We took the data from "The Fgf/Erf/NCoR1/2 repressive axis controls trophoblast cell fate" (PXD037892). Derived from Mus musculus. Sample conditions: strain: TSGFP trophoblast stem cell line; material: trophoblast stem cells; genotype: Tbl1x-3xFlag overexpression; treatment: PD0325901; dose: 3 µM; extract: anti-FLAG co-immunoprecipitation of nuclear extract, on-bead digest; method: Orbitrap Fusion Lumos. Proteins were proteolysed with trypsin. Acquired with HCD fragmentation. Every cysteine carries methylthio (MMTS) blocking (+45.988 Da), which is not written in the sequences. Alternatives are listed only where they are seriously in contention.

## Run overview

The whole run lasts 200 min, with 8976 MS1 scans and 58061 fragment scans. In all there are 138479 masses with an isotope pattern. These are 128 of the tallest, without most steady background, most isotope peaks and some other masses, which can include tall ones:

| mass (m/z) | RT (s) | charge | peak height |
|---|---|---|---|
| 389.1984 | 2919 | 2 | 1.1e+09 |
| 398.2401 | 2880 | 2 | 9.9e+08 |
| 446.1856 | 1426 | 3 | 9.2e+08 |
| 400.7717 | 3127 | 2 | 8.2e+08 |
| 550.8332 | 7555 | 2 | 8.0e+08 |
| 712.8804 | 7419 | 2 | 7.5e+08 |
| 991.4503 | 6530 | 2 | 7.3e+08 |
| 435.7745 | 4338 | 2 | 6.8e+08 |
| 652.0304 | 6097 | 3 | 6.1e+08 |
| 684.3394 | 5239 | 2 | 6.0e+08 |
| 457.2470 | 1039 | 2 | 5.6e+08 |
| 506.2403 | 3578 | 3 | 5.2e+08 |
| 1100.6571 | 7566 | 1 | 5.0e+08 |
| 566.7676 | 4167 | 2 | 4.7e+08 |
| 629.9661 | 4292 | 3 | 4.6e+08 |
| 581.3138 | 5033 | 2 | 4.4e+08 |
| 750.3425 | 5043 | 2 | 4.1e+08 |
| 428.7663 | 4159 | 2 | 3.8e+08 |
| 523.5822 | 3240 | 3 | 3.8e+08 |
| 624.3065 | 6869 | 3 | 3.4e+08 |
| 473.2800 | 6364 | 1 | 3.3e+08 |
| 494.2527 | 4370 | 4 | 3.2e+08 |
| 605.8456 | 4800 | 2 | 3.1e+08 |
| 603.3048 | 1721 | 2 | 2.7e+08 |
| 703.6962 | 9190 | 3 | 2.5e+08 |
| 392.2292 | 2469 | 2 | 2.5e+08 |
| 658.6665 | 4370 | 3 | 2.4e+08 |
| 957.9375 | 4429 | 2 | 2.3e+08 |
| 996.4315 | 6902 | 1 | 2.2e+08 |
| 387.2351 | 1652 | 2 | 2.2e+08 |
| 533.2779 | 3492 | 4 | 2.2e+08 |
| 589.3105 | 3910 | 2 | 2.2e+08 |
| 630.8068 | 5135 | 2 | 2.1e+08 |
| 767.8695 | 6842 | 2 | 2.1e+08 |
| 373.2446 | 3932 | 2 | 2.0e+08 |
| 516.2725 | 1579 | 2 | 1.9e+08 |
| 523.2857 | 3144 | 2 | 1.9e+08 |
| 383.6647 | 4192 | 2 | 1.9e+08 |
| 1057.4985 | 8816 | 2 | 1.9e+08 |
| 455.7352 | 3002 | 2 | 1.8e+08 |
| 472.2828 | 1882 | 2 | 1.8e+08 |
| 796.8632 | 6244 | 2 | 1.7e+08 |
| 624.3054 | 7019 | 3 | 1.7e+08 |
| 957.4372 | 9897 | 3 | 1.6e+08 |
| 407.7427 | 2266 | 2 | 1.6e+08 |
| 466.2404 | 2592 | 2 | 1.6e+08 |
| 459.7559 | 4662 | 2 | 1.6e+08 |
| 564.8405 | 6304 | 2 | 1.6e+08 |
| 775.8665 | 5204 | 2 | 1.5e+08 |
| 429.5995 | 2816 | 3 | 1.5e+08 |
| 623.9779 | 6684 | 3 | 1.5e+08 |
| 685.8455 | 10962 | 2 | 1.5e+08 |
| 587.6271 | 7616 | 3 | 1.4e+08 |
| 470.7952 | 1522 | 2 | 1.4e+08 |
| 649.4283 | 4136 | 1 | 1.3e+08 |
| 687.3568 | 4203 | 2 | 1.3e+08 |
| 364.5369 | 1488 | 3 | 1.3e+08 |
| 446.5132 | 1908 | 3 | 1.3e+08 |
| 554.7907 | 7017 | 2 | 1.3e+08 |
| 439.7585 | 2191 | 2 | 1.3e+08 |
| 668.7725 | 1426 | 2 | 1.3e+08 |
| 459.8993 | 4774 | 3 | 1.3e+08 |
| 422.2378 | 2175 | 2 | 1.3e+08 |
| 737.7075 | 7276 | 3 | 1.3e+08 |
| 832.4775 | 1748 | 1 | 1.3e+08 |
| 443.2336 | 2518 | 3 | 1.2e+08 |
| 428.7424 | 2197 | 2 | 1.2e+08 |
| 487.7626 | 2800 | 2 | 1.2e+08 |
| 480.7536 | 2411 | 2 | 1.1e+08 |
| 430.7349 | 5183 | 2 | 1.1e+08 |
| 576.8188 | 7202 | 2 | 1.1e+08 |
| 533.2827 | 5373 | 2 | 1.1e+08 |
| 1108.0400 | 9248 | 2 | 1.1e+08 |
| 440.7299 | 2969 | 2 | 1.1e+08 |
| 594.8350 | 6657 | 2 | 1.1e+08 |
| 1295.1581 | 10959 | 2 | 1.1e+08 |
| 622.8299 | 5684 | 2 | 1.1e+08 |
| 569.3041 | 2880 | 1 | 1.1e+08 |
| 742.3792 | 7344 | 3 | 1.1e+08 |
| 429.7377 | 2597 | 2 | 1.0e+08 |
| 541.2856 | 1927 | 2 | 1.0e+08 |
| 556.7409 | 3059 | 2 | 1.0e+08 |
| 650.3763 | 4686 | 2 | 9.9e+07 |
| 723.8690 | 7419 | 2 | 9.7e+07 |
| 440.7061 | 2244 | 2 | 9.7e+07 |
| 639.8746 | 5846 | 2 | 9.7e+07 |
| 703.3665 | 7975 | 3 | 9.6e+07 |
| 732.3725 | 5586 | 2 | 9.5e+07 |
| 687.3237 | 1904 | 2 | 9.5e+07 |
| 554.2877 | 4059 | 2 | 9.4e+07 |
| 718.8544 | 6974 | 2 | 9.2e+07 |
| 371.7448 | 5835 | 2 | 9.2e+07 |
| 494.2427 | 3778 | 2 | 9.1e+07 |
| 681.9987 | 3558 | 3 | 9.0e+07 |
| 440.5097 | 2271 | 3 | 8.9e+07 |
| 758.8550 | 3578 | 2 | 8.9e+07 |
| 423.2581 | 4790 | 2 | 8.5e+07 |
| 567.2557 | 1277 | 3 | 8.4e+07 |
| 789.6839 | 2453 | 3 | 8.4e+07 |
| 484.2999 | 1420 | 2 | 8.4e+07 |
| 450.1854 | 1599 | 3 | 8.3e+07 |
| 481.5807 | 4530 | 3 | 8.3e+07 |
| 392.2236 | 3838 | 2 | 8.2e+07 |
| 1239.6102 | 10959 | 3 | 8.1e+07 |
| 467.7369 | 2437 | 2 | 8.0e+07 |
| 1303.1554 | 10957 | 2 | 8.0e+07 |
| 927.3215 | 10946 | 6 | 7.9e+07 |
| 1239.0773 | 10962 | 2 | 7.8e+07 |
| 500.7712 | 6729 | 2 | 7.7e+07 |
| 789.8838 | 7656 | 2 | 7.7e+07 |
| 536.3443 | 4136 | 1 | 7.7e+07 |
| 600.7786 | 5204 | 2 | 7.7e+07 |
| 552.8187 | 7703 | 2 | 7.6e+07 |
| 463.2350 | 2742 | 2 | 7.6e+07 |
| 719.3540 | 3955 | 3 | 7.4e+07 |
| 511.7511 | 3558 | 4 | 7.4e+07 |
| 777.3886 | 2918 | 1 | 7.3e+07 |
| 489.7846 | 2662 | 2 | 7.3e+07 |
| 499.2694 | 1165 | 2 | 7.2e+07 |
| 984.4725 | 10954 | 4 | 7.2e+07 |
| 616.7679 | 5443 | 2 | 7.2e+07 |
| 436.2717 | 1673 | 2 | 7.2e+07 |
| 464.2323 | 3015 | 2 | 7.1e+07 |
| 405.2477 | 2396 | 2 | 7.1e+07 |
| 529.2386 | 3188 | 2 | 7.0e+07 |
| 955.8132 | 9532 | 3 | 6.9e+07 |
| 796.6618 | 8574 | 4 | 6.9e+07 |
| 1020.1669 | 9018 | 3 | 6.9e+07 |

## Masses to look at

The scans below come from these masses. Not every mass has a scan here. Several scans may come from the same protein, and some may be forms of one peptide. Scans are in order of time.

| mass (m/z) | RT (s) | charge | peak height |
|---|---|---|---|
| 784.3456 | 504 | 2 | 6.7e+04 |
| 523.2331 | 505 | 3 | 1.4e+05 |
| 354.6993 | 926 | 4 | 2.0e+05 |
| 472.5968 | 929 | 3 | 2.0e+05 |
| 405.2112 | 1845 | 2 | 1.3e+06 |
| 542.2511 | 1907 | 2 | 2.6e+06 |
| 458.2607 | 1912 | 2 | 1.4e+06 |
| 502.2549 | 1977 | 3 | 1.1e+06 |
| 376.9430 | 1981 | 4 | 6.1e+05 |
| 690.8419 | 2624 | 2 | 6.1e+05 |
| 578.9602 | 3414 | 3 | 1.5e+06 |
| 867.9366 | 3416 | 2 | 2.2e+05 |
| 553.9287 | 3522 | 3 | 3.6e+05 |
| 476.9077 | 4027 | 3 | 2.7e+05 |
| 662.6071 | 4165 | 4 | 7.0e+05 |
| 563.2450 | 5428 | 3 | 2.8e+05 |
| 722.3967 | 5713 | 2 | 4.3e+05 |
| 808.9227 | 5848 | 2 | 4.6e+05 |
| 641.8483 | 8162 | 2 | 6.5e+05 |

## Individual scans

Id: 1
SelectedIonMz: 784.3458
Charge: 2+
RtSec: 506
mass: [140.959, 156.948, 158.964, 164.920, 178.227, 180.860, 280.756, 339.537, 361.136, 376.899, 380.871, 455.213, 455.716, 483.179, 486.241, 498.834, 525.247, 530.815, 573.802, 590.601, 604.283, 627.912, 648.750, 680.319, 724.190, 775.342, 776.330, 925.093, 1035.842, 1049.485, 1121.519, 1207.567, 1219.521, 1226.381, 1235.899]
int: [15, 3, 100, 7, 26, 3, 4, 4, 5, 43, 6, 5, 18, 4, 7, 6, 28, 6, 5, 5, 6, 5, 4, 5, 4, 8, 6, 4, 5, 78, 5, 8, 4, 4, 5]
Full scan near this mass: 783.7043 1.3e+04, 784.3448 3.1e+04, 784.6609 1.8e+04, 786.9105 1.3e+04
Ion assignments: {"y4+": 486.241, "y6+": 680.319, "y10+": 1049.485, "y10++": 525.247, "y12+": 1207.567, "y12++": 604.283, "b4+": 361.136, "b13+": 1219.521, "precursor-H2O++": 775.342}
Matches:
- SSADSAPSNAGHHSSR [90%]

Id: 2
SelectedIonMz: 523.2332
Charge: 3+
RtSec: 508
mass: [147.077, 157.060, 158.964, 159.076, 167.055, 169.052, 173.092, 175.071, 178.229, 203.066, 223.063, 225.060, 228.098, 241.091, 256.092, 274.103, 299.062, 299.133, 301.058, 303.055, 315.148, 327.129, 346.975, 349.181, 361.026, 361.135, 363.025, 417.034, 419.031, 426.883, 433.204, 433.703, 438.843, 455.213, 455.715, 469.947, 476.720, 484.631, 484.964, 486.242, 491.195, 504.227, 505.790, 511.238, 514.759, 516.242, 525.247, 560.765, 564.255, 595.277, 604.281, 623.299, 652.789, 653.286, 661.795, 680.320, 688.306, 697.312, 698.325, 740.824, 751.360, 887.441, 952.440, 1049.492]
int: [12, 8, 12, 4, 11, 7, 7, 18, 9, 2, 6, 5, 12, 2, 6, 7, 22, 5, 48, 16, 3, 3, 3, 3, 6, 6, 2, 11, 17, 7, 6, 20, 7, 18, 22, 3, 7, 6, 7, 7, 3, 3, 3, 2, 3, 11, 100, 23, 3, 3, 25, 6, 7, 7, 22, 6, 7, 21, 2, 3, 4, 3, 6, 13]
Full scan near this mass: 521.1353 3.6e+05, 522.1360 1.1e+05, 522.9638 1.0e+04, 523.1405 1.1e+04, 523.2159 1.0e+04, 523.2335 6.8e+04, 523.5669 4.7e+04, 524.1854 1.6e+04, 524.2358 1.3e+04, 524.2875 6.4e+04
The same neutral mass as scan 1, in a different charge state and at about the same time. Shared peaks include scan 1's b4+, y4+, y6+, y10+, y10++ and y12++.
Ion assignments: {"y3+": 349.181, "y4+": 486.242, "y5+": 623.299, "y6+": 680.320, "y7+": 751.360, "y8++": 433.204, "y9+": 952.440, "y9++": 476.720, "y10+": 1049.492, "y10++": 525.247, "y11++": 560.765, "y12++": 604.281, "y13++": 661.795, "y14++": 697.312, "y15++": 740.824, "b2+": 175.071, "b4+": 361.135, "y10-H2O++": 516.242, "y12-H2O++": 595.277, "y13-H2O++": 652.789, "y13-NH3++": 653.286, "y14-H2O++": 688.306, "b2-H2O+": 157.060, "b3-H2O+": 228.098, "a2+": 147.077, "int(SA)": 159.076, "int(DS)": 203.066, "int(SAD-H2O)": 256.092, "int(SAD)": 274.103, "int(PSN)": 299.133, "int(PSNAGH)": 564.255}
Matches:
- SSADSAPSNAGHHSSR [99%]

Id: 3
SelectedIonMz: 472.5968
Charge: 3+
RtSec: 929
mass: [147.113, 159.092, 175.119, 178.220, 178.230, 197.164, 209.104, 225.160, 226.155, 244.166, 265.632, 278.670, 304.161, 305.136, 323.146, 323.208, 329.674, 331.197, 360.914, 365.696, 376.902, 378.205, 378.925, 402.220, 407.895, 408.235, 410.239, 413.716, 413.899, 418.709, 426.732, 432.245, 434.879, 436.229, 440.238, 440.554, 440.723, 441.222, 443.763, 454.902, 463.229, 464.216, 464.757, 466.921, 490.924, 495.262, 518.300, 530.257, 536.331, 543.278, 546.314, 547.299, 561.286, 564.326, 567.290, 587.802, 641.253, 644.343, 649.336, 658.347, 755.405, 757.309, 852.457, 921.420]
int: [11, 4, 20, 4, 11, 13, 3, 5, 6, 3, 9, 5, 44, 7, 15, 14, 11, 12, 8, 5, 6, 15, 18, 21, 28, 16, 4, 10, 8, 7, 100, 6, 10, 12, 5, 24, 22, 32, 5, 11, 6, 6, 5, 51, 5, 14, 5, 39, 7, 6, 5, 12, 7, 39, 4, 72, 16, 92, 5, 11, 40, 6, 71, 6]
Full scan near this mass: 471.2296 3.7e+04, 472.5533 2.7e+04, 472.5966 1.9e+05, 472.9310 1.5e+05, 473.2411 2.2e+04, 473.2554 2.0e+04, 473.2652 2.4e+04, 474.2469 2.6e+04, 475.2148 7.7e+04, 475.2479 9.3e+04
Ion assignments: {"y1+": 175.119, "y2+": 304.161, "y4+": 530.257, "y4++": 265.632, "y5+": 658.347, "y6+": 755.405, "y6++": 378.205, "y7+": 852.457, "y7++": 426.732, "y8++": 495.262, "y10++": 587.802, "y11++": 644.343, "b5+": 564.326, "b8++": 443.763, "b2-NH3+": 225.160, "b4-NH3+": 410.239, "b5-H2O+": 546.314, "b5-NH3+": 547.299, "a5+": 536.331, "precursor-NH3+++": 466.921, "int(PK)": 226.155, "int(GQH)": 323.146, "int(PPK)": 323.208, "int(LGQH)": 436.229}
Matches:
- KLGQHPPKPEER [99%]

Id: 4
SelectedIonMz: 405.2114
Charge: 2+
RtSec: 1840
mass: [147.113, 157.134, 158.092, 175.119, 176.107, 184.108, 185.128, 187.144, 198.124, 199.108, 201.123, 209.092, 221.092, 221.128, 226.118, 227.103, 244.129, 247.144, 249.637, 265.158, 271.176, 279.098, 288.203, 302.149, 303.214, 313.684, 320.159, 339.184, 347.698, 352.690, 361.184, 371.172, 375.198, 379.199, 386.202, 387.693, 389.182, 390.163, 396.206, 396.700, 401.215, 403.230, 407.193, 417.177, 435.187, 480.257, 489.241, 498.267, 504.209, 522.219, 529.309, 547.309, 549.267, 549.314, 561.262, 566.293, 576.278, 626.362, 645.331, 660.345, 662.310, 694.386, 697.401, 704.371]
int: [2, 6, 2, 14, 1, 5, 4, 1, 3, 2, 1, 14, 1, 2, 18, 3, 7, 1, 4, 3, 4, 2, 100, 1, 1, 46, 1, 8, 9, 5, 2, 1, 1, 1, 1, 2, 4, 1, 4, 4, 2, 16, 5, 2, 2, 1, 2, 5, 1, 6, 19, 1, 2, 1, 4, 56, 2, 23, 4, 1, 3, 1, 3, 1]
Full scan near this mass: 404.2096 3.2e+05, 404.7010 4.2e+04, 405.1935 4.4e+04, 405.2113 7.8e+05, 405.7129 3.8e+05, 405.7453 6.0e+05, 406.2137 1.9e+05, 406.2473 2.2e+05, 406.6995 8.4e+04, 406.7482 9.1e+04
Ion assignments: {"y1+": 175.119, "y2+": 288.203, "y3+": 403.230, "y4+": 566.293, "b3+": 244.129, "b4+": 407.193, "b5+": 522.219, "y1-NH3+": 158.092, "y2-NH3+": 271.176, "y3-NH3+": 386.202, "y4-NH3+": 549.267, "b3-H2O+": 226.118, "b4-H2O+": 389.182, "b5-H2O+": 504.209, "a4+": 379.199, "precursor-H2O++": 396.206, "precursor-NH3++": 396.700, "int(YD)": 279.098}
Matches:
- GVSYDLR [45%]
- something unlisted [55%]
Likely co-fragmented peptide: FTADEAR [z=2] - b3+ 320.159, y3+ 375.198, b4+ 435.187, y5+ 561.262, y6+ 662.310

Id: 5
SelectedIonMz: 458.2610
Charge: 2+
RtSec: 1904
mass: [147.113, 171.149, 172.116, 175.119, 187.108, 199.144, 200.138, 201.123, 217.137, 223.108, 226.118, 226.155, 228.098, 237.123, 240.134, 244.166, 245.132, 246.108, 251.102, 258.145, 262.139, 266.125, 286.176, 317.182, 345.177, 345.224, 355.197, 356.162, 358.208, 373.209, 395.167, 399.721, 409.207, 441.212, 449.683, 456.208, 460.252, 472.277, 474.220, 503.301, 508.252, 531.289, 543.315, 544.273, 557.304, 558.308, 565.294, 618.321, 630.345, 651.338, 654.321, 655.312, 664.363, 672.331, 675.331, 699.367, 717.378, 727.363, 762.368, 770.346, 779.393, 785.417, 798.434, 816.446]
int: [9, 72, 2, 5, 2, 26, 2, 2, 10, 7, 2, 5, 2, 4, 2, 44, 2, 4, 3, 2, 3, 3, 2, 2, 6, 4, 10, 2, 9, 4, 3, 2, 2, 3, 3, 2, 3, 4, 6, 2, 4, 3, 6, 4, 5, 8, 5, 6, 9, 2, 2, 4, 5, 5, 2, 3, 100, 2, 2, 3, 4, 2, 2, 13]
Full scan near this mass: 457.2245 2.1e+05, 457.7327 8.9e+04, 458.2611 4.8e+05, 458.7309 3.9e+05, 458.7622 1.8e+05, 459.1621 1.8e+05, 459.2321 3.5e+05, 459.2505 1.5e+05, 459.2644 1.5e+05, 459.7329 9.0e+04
Ion assignments: {"y1+": 147.113, "y2+": 244.166, "y4+": 472.277, "y6+": 630.345, "y7+": 717.378, "y8+": 816.446, "b2+": 199.144, "b3+": 286.176, "b4+": 373.209, "b6+": 543.315, "y2-H2O+": 226.155, "y7-H2O+": 699.367, "y8-H2O+": 798.434, "y8-H2O++": 399.721, "b4-H2O+": 355.197, "a2+": 171.149, "int(VS)": 187.108, "int(SSA-H2O)": 228.098, "int(SAV-H2O)": 240.134, "int(SSA)": 246.108, "int(SAV)": 258.145, "int(VSSA)": 345.177}
Matches:
- VVSSAVEPK [99%]

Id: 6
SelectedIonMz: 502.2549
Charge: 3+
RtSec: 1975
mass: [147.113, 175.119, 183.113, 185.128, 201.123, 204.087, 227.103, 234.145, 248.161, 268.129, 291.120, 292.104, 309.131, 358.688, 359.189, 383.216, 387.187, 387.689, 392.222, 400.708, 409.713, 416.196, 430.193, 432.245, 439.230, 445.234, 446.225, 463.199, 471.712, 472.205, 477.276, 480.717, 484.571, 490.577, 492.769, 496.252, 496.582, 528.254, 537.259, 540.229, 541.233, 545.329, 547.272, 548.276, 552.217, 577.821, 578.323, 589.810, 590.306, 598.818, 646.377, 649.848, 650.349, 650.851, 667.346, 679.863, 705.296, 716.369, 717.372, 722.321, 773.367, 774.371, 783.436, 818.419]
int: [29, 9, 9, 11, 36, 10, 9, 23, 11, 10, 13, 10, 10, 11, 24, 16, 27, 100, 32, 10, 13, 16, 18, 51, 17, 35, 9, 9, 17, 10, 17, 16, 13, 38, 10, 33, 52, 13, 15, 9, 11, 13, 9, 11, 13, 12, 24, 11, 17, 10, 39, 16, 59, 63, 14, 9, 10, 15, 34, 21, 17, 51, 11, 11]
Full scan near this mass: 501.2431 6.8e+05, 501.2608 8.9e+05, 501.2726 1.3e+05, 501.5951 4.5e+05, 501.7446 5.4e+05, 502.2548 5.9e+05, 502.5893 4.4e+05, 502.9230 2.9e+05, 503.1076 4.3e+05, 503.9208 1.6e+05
Ion assignments: {"y1+": 147.113, "y2+": 248.161, "y4+": 432.245, "y5+": 545.329, "y6+": 646.377, "y7+": 783.436, "y7++": 392.222, "y9++": 477.276, "y11++": 598.818, "y12++": 667.346, "y12+++": 445.234, "b3+": 309.131, "b5+": 552.217, "b7+": 722.321, "b8++": 430.193, "b9++": 480.717, "b10++": 537.259, "y7-H2O++": 383.216, "y11-H2O++": 589.810, "y11-NH3++": 590.306, "b3-H2O+": 291.120, "b3-NH3+": 292.104, "b7-NH3+": 705.296, "b9-H2O++": 471.712, "b9-NH3++": 472.205, "b10-H2O++": 528.254, "precursor-H2O+++": 496.252, "precursor-NH3+++": 496.582}
Matches:
- GNHQDGLHTLPSTK [99%]

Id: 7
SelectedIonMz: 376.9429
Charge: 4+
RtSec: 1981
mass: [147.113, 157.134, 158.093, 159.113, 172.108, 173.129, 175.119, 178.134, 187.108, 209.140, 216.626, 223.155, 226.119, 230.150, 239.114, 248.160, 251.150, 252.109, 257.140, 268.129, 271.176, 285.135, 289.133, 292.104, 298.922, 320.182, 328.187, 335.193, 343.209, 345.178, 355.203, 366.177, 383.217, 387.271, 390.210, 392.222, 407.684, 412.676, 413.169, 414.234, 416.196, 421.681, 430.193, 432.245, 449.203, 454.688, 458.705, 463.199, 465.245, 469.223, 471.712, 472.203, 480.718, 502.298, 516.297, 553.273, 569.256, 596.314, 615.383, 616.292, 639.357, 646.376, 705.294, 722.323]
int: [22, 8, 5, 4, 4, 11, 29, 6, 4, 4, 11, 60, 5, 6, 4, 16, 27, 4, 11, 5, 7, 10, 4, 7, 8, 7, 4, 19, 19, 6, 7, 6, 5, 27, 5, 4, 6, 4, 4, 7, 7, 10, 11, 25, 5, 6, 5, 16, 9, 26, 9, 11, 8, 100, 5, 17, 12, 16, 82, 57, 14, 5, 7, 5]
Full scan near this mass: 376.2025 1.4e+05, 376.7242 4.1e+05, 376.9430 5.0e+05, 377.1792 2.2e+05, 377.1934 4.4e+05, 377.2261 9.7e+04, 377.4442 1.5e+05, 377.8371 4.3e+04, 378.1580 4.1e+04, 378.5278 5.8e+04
The same neutral mass as scan 6, in a different charge state and at about the same time. Recurring here: that scan's b7+, b8++, b9++, y1+, y2+, y4+, y6+ and y7++.
Ion assignments: {"y1+": 147.113, "y2+": 248.160, "y3+": 335.193, "y4+": 432.245, "y4++": 216.626, "y6+": 646.376, "y7++": 392.222, "b7+": 722.323, "b8++": 430.193, "b9++": 480.718, "y2-H2O+": 230.150, "y4-H2O+": 414.234, "y7-H2O++": 383.217, "b3-NH3+": 292.104, "b7-NH3+": 705.294, "b8-NH3++": 421.681, "b9-H2O++": 471.712, "b9-NH3++": 472.203}
Matches:
- GNHQDGLHTLPSTK [99%]

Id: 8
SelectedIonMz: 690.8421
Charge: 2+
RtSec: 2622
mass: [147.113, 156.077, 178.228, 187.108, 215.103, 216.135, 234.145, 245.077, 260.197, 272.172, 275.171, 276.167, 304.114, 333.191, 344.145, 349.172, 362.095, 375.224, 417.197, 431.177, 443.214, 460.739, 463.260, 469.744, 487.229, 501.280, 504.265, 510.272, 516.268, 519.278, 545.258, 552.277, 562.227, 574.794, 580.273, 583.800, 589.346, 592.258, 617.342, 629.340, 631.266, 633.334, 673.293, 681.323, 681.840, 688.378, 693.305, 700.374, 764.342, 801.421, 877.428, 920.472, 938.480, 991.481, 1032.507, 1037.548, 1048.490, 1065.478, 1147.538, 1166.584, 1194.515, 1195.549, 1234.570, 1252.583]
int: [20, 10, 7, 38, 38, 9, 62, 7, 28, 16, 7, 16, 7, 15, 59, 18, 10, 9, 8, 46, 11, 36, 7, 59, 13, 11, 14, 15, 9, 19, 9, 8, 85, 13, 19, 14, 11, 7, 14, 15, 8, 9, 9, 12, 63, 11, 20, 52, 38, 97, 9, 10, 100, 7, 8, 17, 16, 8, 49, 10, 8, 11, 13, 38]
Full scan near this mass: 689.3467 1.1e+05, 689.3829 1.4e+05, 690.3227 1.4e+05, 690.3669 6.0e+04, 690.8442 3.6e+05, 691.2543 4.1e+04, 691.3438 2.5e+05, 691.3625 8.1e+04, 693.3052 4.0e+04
Ion assignments: no assignments
Matches: no confident match

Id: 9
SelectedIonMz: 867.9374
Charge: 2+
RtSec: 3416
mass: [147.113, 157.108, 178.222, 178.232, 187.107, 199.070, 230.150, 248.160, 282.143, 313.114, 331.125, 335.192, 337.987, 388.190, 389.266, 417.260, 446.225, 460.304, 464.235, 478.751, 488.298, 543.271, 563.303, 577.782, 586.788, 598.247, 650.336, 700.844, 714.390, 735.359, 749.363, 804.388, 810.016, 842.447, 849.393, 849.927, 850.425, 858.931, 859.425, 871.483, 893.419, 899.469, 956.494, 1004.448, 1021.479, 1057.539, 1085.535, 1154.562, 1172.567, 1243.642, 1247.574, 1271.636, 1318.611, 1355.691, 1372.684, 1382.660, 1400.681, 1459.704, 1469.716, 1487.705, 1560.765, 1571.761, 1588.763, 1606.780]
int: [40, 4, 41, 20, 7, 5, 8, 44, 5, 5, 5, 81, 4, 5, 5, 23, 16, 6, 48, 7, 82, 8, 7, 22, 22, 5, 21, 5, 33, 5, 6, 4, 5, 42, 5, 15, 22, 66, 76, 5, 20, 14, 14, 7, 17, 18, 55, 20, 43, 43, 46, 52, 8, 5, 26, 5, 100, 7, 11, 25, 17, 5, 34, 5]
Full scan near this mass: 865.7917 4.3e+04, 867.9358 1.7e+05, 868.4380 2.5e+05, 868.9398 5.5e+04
Ion assignments: {"y1+": 147.113, "y2+": 248.160, "y3+": 335.192, "y4+": 464.235, "y5+": 563.303, "y6+": 650.336, "y9+": 893.419, "y10+": 1021.479, "y12+": 1247.574, "y13+": 1318.611, "b3+": 417.260, "b4+": 488.298, "b6+": 714.390, "b7+": 842.447, "b8+": 899.469, "b9+": 956.494, "b9++": 478.751, "b10+": 1085.535, "b10++": 543.271, "b11+": 1172.567, "b11++": 586.788, "b12+": 1271.636, "b13+": 1400.681, "b13++": 700.844, "b14+": 1487.705, "b15+": 1588.763, "y2-H2O+": 230.150, "y4-H2O+": 446.225, "y10-NH3+": 1004.448, "y15-H2O+": 1560.765, "b11-H2O+": 1154.562, "b11-H2O++": 577.782, "b13-H2O+": 1382.660, "b14-H2O++": 735.359, "a3+": 389.266, "a4+": 460.304, "a8+": 871.483, "a10+": 1057.539, "a12+": 1243.642, "a13+": 1372.684, "precursor-H2O++": 858.931, "precursor-NH3++": 859.425, "int(SV)": 187.107, "int(GGES)": 331.125, "int(PEQGGE)": 598.247}
Matches:
- RFIAPEQGGESVESTK [99%]

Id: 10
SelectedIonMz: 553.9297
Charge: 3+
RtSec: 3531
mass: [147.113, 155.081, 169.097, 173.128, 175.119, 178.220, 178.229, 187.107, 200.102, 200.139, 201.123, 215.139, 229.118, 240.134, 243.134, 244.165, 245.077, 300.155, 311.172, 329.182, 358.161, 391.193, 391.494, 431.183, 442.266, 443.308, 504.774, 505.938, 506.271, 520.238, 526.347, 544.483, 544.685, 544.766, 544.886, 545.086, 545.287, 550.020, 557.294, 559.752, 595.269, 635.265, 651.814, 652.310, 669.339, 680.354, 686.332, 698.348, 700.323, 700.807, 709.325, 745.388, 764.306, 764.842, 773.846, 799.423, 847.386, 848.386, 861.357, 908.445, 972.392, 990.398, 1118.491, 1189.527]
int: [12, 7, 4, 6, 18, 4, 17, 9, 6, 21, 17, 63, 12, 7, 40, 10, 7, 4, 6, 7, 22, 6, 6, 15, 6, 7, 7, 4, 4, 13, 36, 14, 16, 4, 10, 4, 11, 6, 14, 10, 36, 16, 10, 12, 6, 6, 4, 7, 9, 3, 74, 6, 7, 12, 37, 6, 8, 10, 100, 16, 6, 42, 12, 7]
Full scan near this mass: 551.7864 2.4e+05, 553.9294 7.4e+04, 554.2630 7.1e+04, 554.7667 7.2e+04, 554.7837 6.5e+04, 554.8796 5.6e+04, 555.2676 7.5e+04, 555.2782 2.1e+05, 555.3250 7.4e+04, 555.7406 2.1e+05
Ion assignments: {"y1+": 175.119, "y3+": 391.193, "y4+": 520.238, "y5+": 635.265, "y6+": 764.306, "y7+": 861.357, "y7++": 431.183, "y8+": 990.398, "y9+": 1118.491, "y9++": 559.752, "y10+": 1189.527, "y10++": 595.269, "y11++": 651.814, "y12++": 709.325, "y13++": 773.846, "b2+": 243.134, "b3+": 358.161, "b7+": 799.423, "y8-H2O+": 972.392, "y12-H2O++": 700.323, "y12-NH3++": 700.807, "y13-H2O++": 764.842, "a2+": 215.139, "int(AK)": 200.139, "int(DI-CO)": 201.123, "int(DI)": 229.118, "int(ED)": 245.077, "int(DIA)": 300.155, "int(AKE-H2O)": 311.172, "int(AKE)": 329.182, "int(IAKE)": 442.266, "y11++ isotope": 652.310}
Matches:
- LEDIAKEPEDETDR [99%]

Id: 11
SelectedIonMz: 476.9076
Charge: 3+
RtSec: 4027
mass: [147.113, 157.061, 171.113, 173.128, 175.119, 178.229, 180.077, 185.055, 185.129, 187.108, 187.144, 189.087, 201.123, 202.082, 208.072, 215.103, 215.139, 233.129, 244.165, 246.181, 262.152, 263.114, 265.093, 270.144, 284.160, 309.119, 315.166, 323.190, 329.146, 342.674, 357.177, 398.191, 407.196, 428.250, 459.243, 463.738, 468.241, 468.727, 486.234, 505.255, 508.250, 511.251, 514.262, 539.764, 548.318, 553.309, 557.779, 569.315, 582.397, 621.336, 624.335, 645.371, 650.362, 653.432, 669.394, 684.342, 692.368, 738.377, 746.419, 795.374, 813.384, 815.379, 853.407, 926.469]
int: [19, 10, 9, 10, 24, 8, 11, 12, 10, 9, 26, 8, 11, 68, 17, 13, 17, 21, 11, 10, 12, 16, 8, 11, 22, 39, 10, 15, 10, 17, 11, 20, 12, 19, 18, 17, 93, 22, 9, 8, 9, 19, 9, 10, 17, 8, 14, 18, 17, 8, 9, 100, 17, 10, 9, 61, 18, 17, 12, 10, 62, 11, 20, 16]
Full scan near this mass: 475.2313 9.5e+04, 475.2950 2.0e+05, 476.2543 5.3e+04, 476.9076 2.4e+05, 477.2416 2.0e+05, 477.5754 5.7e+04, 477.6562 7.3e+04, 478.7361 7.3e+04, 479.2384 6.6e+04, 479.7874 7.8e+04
Ion assignments: {"y1+": 175.119, "y2+": 262.152, "y5+": 569.315, "y6+": 684.342, "y6++": 342.674, "y7+": 813.384, "y7++": 407.196, "y8+": 926.469, "y8++": 463.738, "y9++": 514.262, "y10++": 557.779, "b2+": 202.082, "b3+": 315.166, "y7-H2O+": 795.374, "y7-H2O++": 398.191, "y9-H2O++": 505.255, "b2-NH3+": 185.055}
Matches:
- SNLSTLEN(deam)GHLSR [99%]

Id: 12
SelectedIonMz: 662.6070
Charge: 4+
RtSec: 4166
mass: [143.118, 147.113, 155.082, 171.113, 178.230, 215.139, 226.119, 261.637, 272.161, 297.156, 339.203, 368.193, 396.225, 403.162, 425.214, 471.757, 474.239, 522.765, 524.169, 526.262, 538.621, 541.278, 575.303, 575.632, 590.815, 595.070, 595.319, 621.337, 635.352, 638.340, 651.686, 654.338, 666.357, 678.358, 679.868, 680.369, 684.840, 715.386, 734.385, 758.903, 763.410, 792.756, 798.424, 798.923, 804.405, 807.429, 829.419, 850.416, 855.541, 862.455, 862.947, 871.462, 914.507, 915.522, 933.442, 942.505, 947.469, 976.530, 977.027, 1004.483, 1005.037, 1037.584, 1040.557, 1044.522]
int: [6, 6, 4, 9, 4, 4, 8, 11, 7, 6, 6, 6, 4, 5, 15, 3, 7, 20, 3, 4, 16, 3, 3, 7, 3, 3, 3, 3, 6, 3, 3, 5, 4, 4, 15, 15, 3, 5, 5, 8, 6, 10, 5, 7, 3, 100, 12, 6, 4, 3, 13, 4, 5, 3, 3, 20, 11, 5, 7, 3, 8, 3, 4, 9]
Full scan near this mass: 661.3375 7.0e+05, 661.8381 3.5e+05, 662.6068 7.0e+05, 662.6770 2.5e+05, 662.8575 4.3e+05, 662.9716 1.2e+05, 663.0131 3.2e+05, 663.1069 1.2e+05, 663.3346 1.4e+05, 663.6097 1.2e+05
Ion assignments: {"y1+": 147.113, "y9+": 1037.584, "y12++": 679.868, "y13++": 715.386, "y14++": 758.903, "y15++": 807.429, "y15+++": 538.621, "y16++": 871.462, "y18++": 976.530, "y19++": 1005.037, "y20++": 1040.557, "y24+++": 792.756, "b2+": 171.113, "b3+": 272.161, "y15-H2O++": 798.424, "y15-NH3++": 798.923, "y16-H2O++": 862.455, "y16-NH3++": 862.947, "b8-H2O+": 621.337, "b9-H2O+": 678.358, "a2+": 143.118, "int(PG)": 155.082, "int(LT)": 215.139, "int(QP)": 226.119, "int(PGAA)": 297.156, "int(PLQ)": 339.203, "int(PGAAA)": 368.193, "int(GPLQ)": 396.225, "int(PGAAAG)": 425.214, "int(PHSPR)": 575.303, "y12++ isotope": 680.369, "y18++ isotope": 977.027}
Matches:
- GLTPGAAAGPLQPSAPHSPRPQQGQVK [99%]
Likely co-fragmented peptide: RPPSDLYLPPPDHGTPAR [z=3] - y6+ 638.340, b6+ 666.357, b7+ 829.419, y8+ 850.416, b8+ 942.505, y9+ 947.469, y10+ 1044.522

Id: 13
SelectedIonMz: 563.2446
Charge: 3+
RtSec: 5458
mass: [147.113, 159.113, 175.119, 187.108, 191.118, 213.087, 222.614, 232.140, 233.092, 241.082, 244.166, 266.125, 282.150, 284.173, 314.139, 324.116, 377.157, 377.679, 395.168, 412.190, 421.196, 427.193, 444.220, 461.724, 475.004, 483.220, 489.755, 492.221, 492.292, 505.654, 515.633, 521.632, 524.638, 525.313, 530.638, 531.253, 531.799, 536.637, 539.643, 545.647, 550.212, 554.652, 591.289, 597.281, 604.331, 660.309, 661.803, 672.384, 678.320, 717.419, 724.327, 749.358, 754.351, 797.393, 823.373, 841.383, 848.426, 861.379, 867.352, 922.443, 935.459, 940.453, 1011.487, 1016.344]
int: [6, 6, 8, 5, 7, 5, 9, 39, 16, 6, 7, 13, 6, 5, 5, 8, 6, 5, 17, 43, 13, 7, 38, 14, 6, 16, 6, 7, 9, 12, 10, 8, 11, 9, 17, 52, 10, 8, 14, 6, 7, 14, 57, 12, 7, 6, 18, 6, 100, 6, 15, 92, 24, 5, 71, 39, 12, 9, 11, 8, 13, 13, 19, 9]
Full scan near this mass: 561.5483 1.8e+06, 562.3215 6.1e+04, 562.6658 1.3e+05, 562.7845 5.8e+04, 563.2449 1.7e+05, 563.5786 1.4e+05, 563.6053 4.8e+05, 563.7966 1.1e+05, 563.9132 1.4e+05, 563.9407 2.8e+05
Ion assignments: no assignments
Matches: not identified

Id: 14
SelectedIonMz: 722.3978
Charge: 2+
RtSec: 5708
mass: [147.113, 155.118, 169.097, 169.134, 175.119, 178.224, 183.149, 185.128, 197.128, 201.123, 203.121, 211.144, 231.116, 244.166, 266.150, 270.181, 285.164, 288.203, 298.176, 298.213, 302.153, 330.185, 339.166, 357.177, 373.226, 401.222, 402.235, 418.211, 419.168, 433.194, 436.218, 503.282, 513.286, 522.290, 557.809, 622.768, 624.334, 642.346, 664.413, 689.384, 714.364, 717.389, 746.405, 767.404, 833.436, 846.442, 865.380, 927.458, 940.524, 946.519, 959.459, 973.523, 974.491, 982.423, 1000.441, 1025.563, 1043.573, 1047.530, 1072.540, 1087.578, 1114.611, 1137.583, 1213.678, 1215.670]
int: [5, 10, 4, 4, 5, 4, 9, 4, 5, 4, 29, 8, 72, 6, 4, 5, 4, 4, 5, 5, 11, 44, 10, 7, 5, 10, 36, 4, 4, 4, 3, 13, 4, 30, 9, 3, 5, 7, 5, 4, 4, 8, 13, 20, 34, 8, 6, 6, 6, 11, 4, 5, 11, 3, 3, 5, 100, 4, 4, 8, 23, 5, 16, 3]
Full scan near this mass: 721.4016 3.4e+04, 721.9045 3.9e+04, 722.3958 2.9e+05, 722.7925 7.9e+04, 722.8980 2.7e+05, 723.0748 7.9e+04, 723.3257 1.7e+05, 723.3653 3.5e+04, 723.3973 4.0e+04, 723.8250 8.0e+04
Ion assignments: {"y1+": 147.113, "y4+": 402.235, "y5+": 503.282, "y7+": 689.384, "y8+": 746.405, "y9+": 833.436, "y10+": 946.519, "y11+": 1043.573, "y11++": 522.290, "y12+": 1114.611, "y12++": 557.809, "y13+": 1213.678, "b2+": 231.116, "b3+": 330.185, "b4+": 401.222, "y11-H2O+": 1025.563, "y11-H2O++": 513.286, "a2+": 203.121, "a4+": 373.226, "int(AP)": 169.097, "int(PL-CO)": 183.149, "int(LS)": 201.123, "int(PL)": 211.144, "int(PLS)": 298.176, "int(MVA)": 302.153, "int(TPGT)": 357.177}
Matches:
- VMVAPLSGSVTPGTK [99%]

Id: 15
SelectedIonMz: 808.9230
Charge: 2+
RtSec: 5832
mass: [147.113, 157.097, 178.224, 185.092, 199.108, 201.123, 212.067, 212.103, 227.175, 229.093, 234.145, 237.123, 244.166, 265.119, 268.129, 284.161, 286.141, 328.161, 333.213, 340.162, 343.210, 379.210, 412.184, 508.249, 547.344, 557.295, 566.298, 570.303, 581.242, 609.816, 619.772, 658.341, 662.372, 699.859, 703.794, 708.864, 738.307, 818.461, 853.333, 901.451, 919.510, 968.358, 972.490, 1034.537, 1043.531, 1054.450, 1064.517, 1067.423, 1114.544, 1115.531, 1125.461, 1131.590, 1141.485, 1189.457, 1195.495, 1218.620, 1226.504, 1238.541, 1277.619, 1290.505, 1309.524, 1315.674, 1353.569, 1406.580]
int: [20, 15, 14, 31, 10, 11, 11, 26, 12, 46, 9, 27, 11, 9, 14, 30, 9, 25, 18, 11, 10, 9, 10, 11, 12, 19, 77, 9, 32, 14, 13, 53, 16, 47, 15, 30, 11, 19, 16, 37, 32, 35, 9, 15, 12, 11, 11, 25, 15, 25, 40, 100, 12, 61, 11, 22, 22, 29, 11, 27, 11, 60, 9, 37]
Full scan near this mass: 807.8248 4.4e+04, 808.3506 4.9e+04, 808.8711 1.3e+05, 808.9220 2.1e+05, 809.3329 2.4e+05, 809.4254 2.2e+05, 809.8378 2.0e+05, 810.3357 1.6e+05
Ion assignments: {"y1+": 147.113, "y3+": 333.213, "y5+": 547.344, "y6+": 662.372, "y8+": 818.461, "y9+": 919.510, "y10+": 1034.537, "y11+": 1131.590, "y11++": 566.298, "y12+": 1218.620, "y12++": 609.816, "y13+": 1315.674, "y13++": 658.341, "y14++": 708.864, "b2+": 201.123, "y11-H2O++": 557.295, "y14-H2O++": 699.859, "b3-H2O+": 284.161, "int(GV)": 157.097, "int(PS)": 185.092, "int(TP)": 199.108, "int(STP-H2O)": 268.129, "int(STP)": 286.141}
Matches:
- LSTPSPDTGVDTISVK [99%]

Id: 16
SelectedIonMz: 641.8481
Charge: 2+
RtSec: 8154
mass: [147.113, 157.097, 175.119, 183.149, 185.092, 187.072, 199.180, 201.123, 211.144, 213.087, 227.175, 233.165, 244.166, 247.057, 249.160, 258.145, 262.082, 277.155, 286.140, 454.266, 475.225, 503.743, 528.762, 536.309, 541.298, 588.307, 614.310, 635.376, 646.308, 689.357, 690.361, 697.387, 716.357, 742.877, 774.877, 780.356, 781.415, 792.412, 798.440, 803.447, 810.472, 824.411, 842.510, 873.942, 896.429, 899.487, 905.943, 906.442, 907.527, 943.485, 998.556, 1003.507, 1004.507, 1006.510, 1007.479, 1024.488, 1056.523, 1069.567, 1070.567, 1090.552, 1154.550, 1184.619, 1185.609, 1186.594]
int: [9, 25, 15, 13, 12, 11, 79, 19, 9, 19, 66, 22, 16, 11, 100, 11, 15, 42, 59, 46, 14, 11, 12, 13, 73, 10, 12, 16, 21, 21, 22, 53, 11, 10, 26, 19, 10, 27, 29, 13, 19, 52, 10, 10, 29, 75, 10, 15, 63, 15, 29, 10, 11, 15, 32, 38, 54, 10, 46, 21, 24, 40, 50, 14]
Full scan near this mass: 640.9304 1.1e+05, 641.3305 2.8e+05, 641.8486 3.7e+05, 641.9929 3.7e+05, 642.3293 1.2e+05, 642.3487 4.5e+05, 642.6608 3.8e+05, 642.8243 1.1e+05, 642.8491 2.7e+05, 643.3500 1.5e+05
Ion assignments: {"y1+": 147.113, "y2+": 244.166, "y5+": 541.298, "y7+": 697.387, "y8+": 810.472, "y9+": 907.527, "y9++": 454.266, "y10+": 1056.523, "y10++": 528.762, "b2+": 227.175, "a2+": 199.180}
Matches:
- IICPIGVPEAPK [99%]

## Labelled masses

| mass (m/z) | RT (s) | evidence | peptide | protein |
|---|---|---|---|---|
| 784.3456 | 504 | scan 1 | SSADSAPSNAGHHSSR | Slf2 |
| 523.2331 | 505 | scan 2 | SSADSAPSNAGHHSSR | Slf2 |
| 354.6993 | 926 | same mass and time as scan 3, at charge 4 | KLGQHPPKPEER | Bptf |
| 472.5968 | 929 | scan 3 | KLGQHPPKPEER | Bptf |
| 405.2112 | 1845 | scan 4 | GVSYDLR (only a guess) | - |
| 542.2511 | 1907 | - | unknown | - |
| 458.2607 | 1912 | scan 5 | VVSSAVEPK | Bptf |
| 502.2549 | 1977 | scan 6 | GNHQDGLHTLPSTK | Bptf |
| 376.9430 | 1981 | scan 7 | GNHQDGLHTLPSTK | Bptf |
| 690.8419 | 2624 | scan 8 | unknown | - |
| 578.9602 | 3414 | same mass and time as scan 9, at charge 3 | RFIAPEQGGESVESTK | Bptf |
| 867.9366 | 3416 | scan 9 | RFIAPEQGGESVESTK | Bptf |
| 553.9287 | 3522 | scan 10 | LEDIAKEPEDETDR | Slf2 |
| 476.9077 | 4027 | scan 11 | SNLSTLEN(deam)GHLSR | Slf2 |
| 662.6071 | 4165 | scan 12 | GLTPGAAAGPLQPSAPHSPRPQQGQVK | Bptf |
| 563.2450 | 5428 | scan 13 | unknown | - |
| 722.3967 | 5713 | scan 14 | VMVAPLSGSVTPGTK | Bptf |
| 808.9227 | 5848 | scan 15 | LSTPSPDTGVDTISVK | Bptf |
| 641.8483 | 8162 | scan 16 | IICPIGVPEAPK | Bptf |

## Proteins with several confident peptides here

- Scans 1, 2, 10 and 11: 3 peptides of SMC5-SMC6 complex localization factor protein 2 (Slf2, Q6P9P0). These scans cover residues 301-313 and 503-532 of its 1278 residues.
- Scans 3, 5, 6, 7, 9, 12, 14, 15 and 16: 8 peptides of Bromodomain PHD finger transcription factor (Bptf, A2A654). These scans cover residues 1446-1461, 1487-1498, 1559-1567, 1622-1635, 1762-1777, 1968-1979, 2076-2090 and 2247-2273 of its 3036 residues.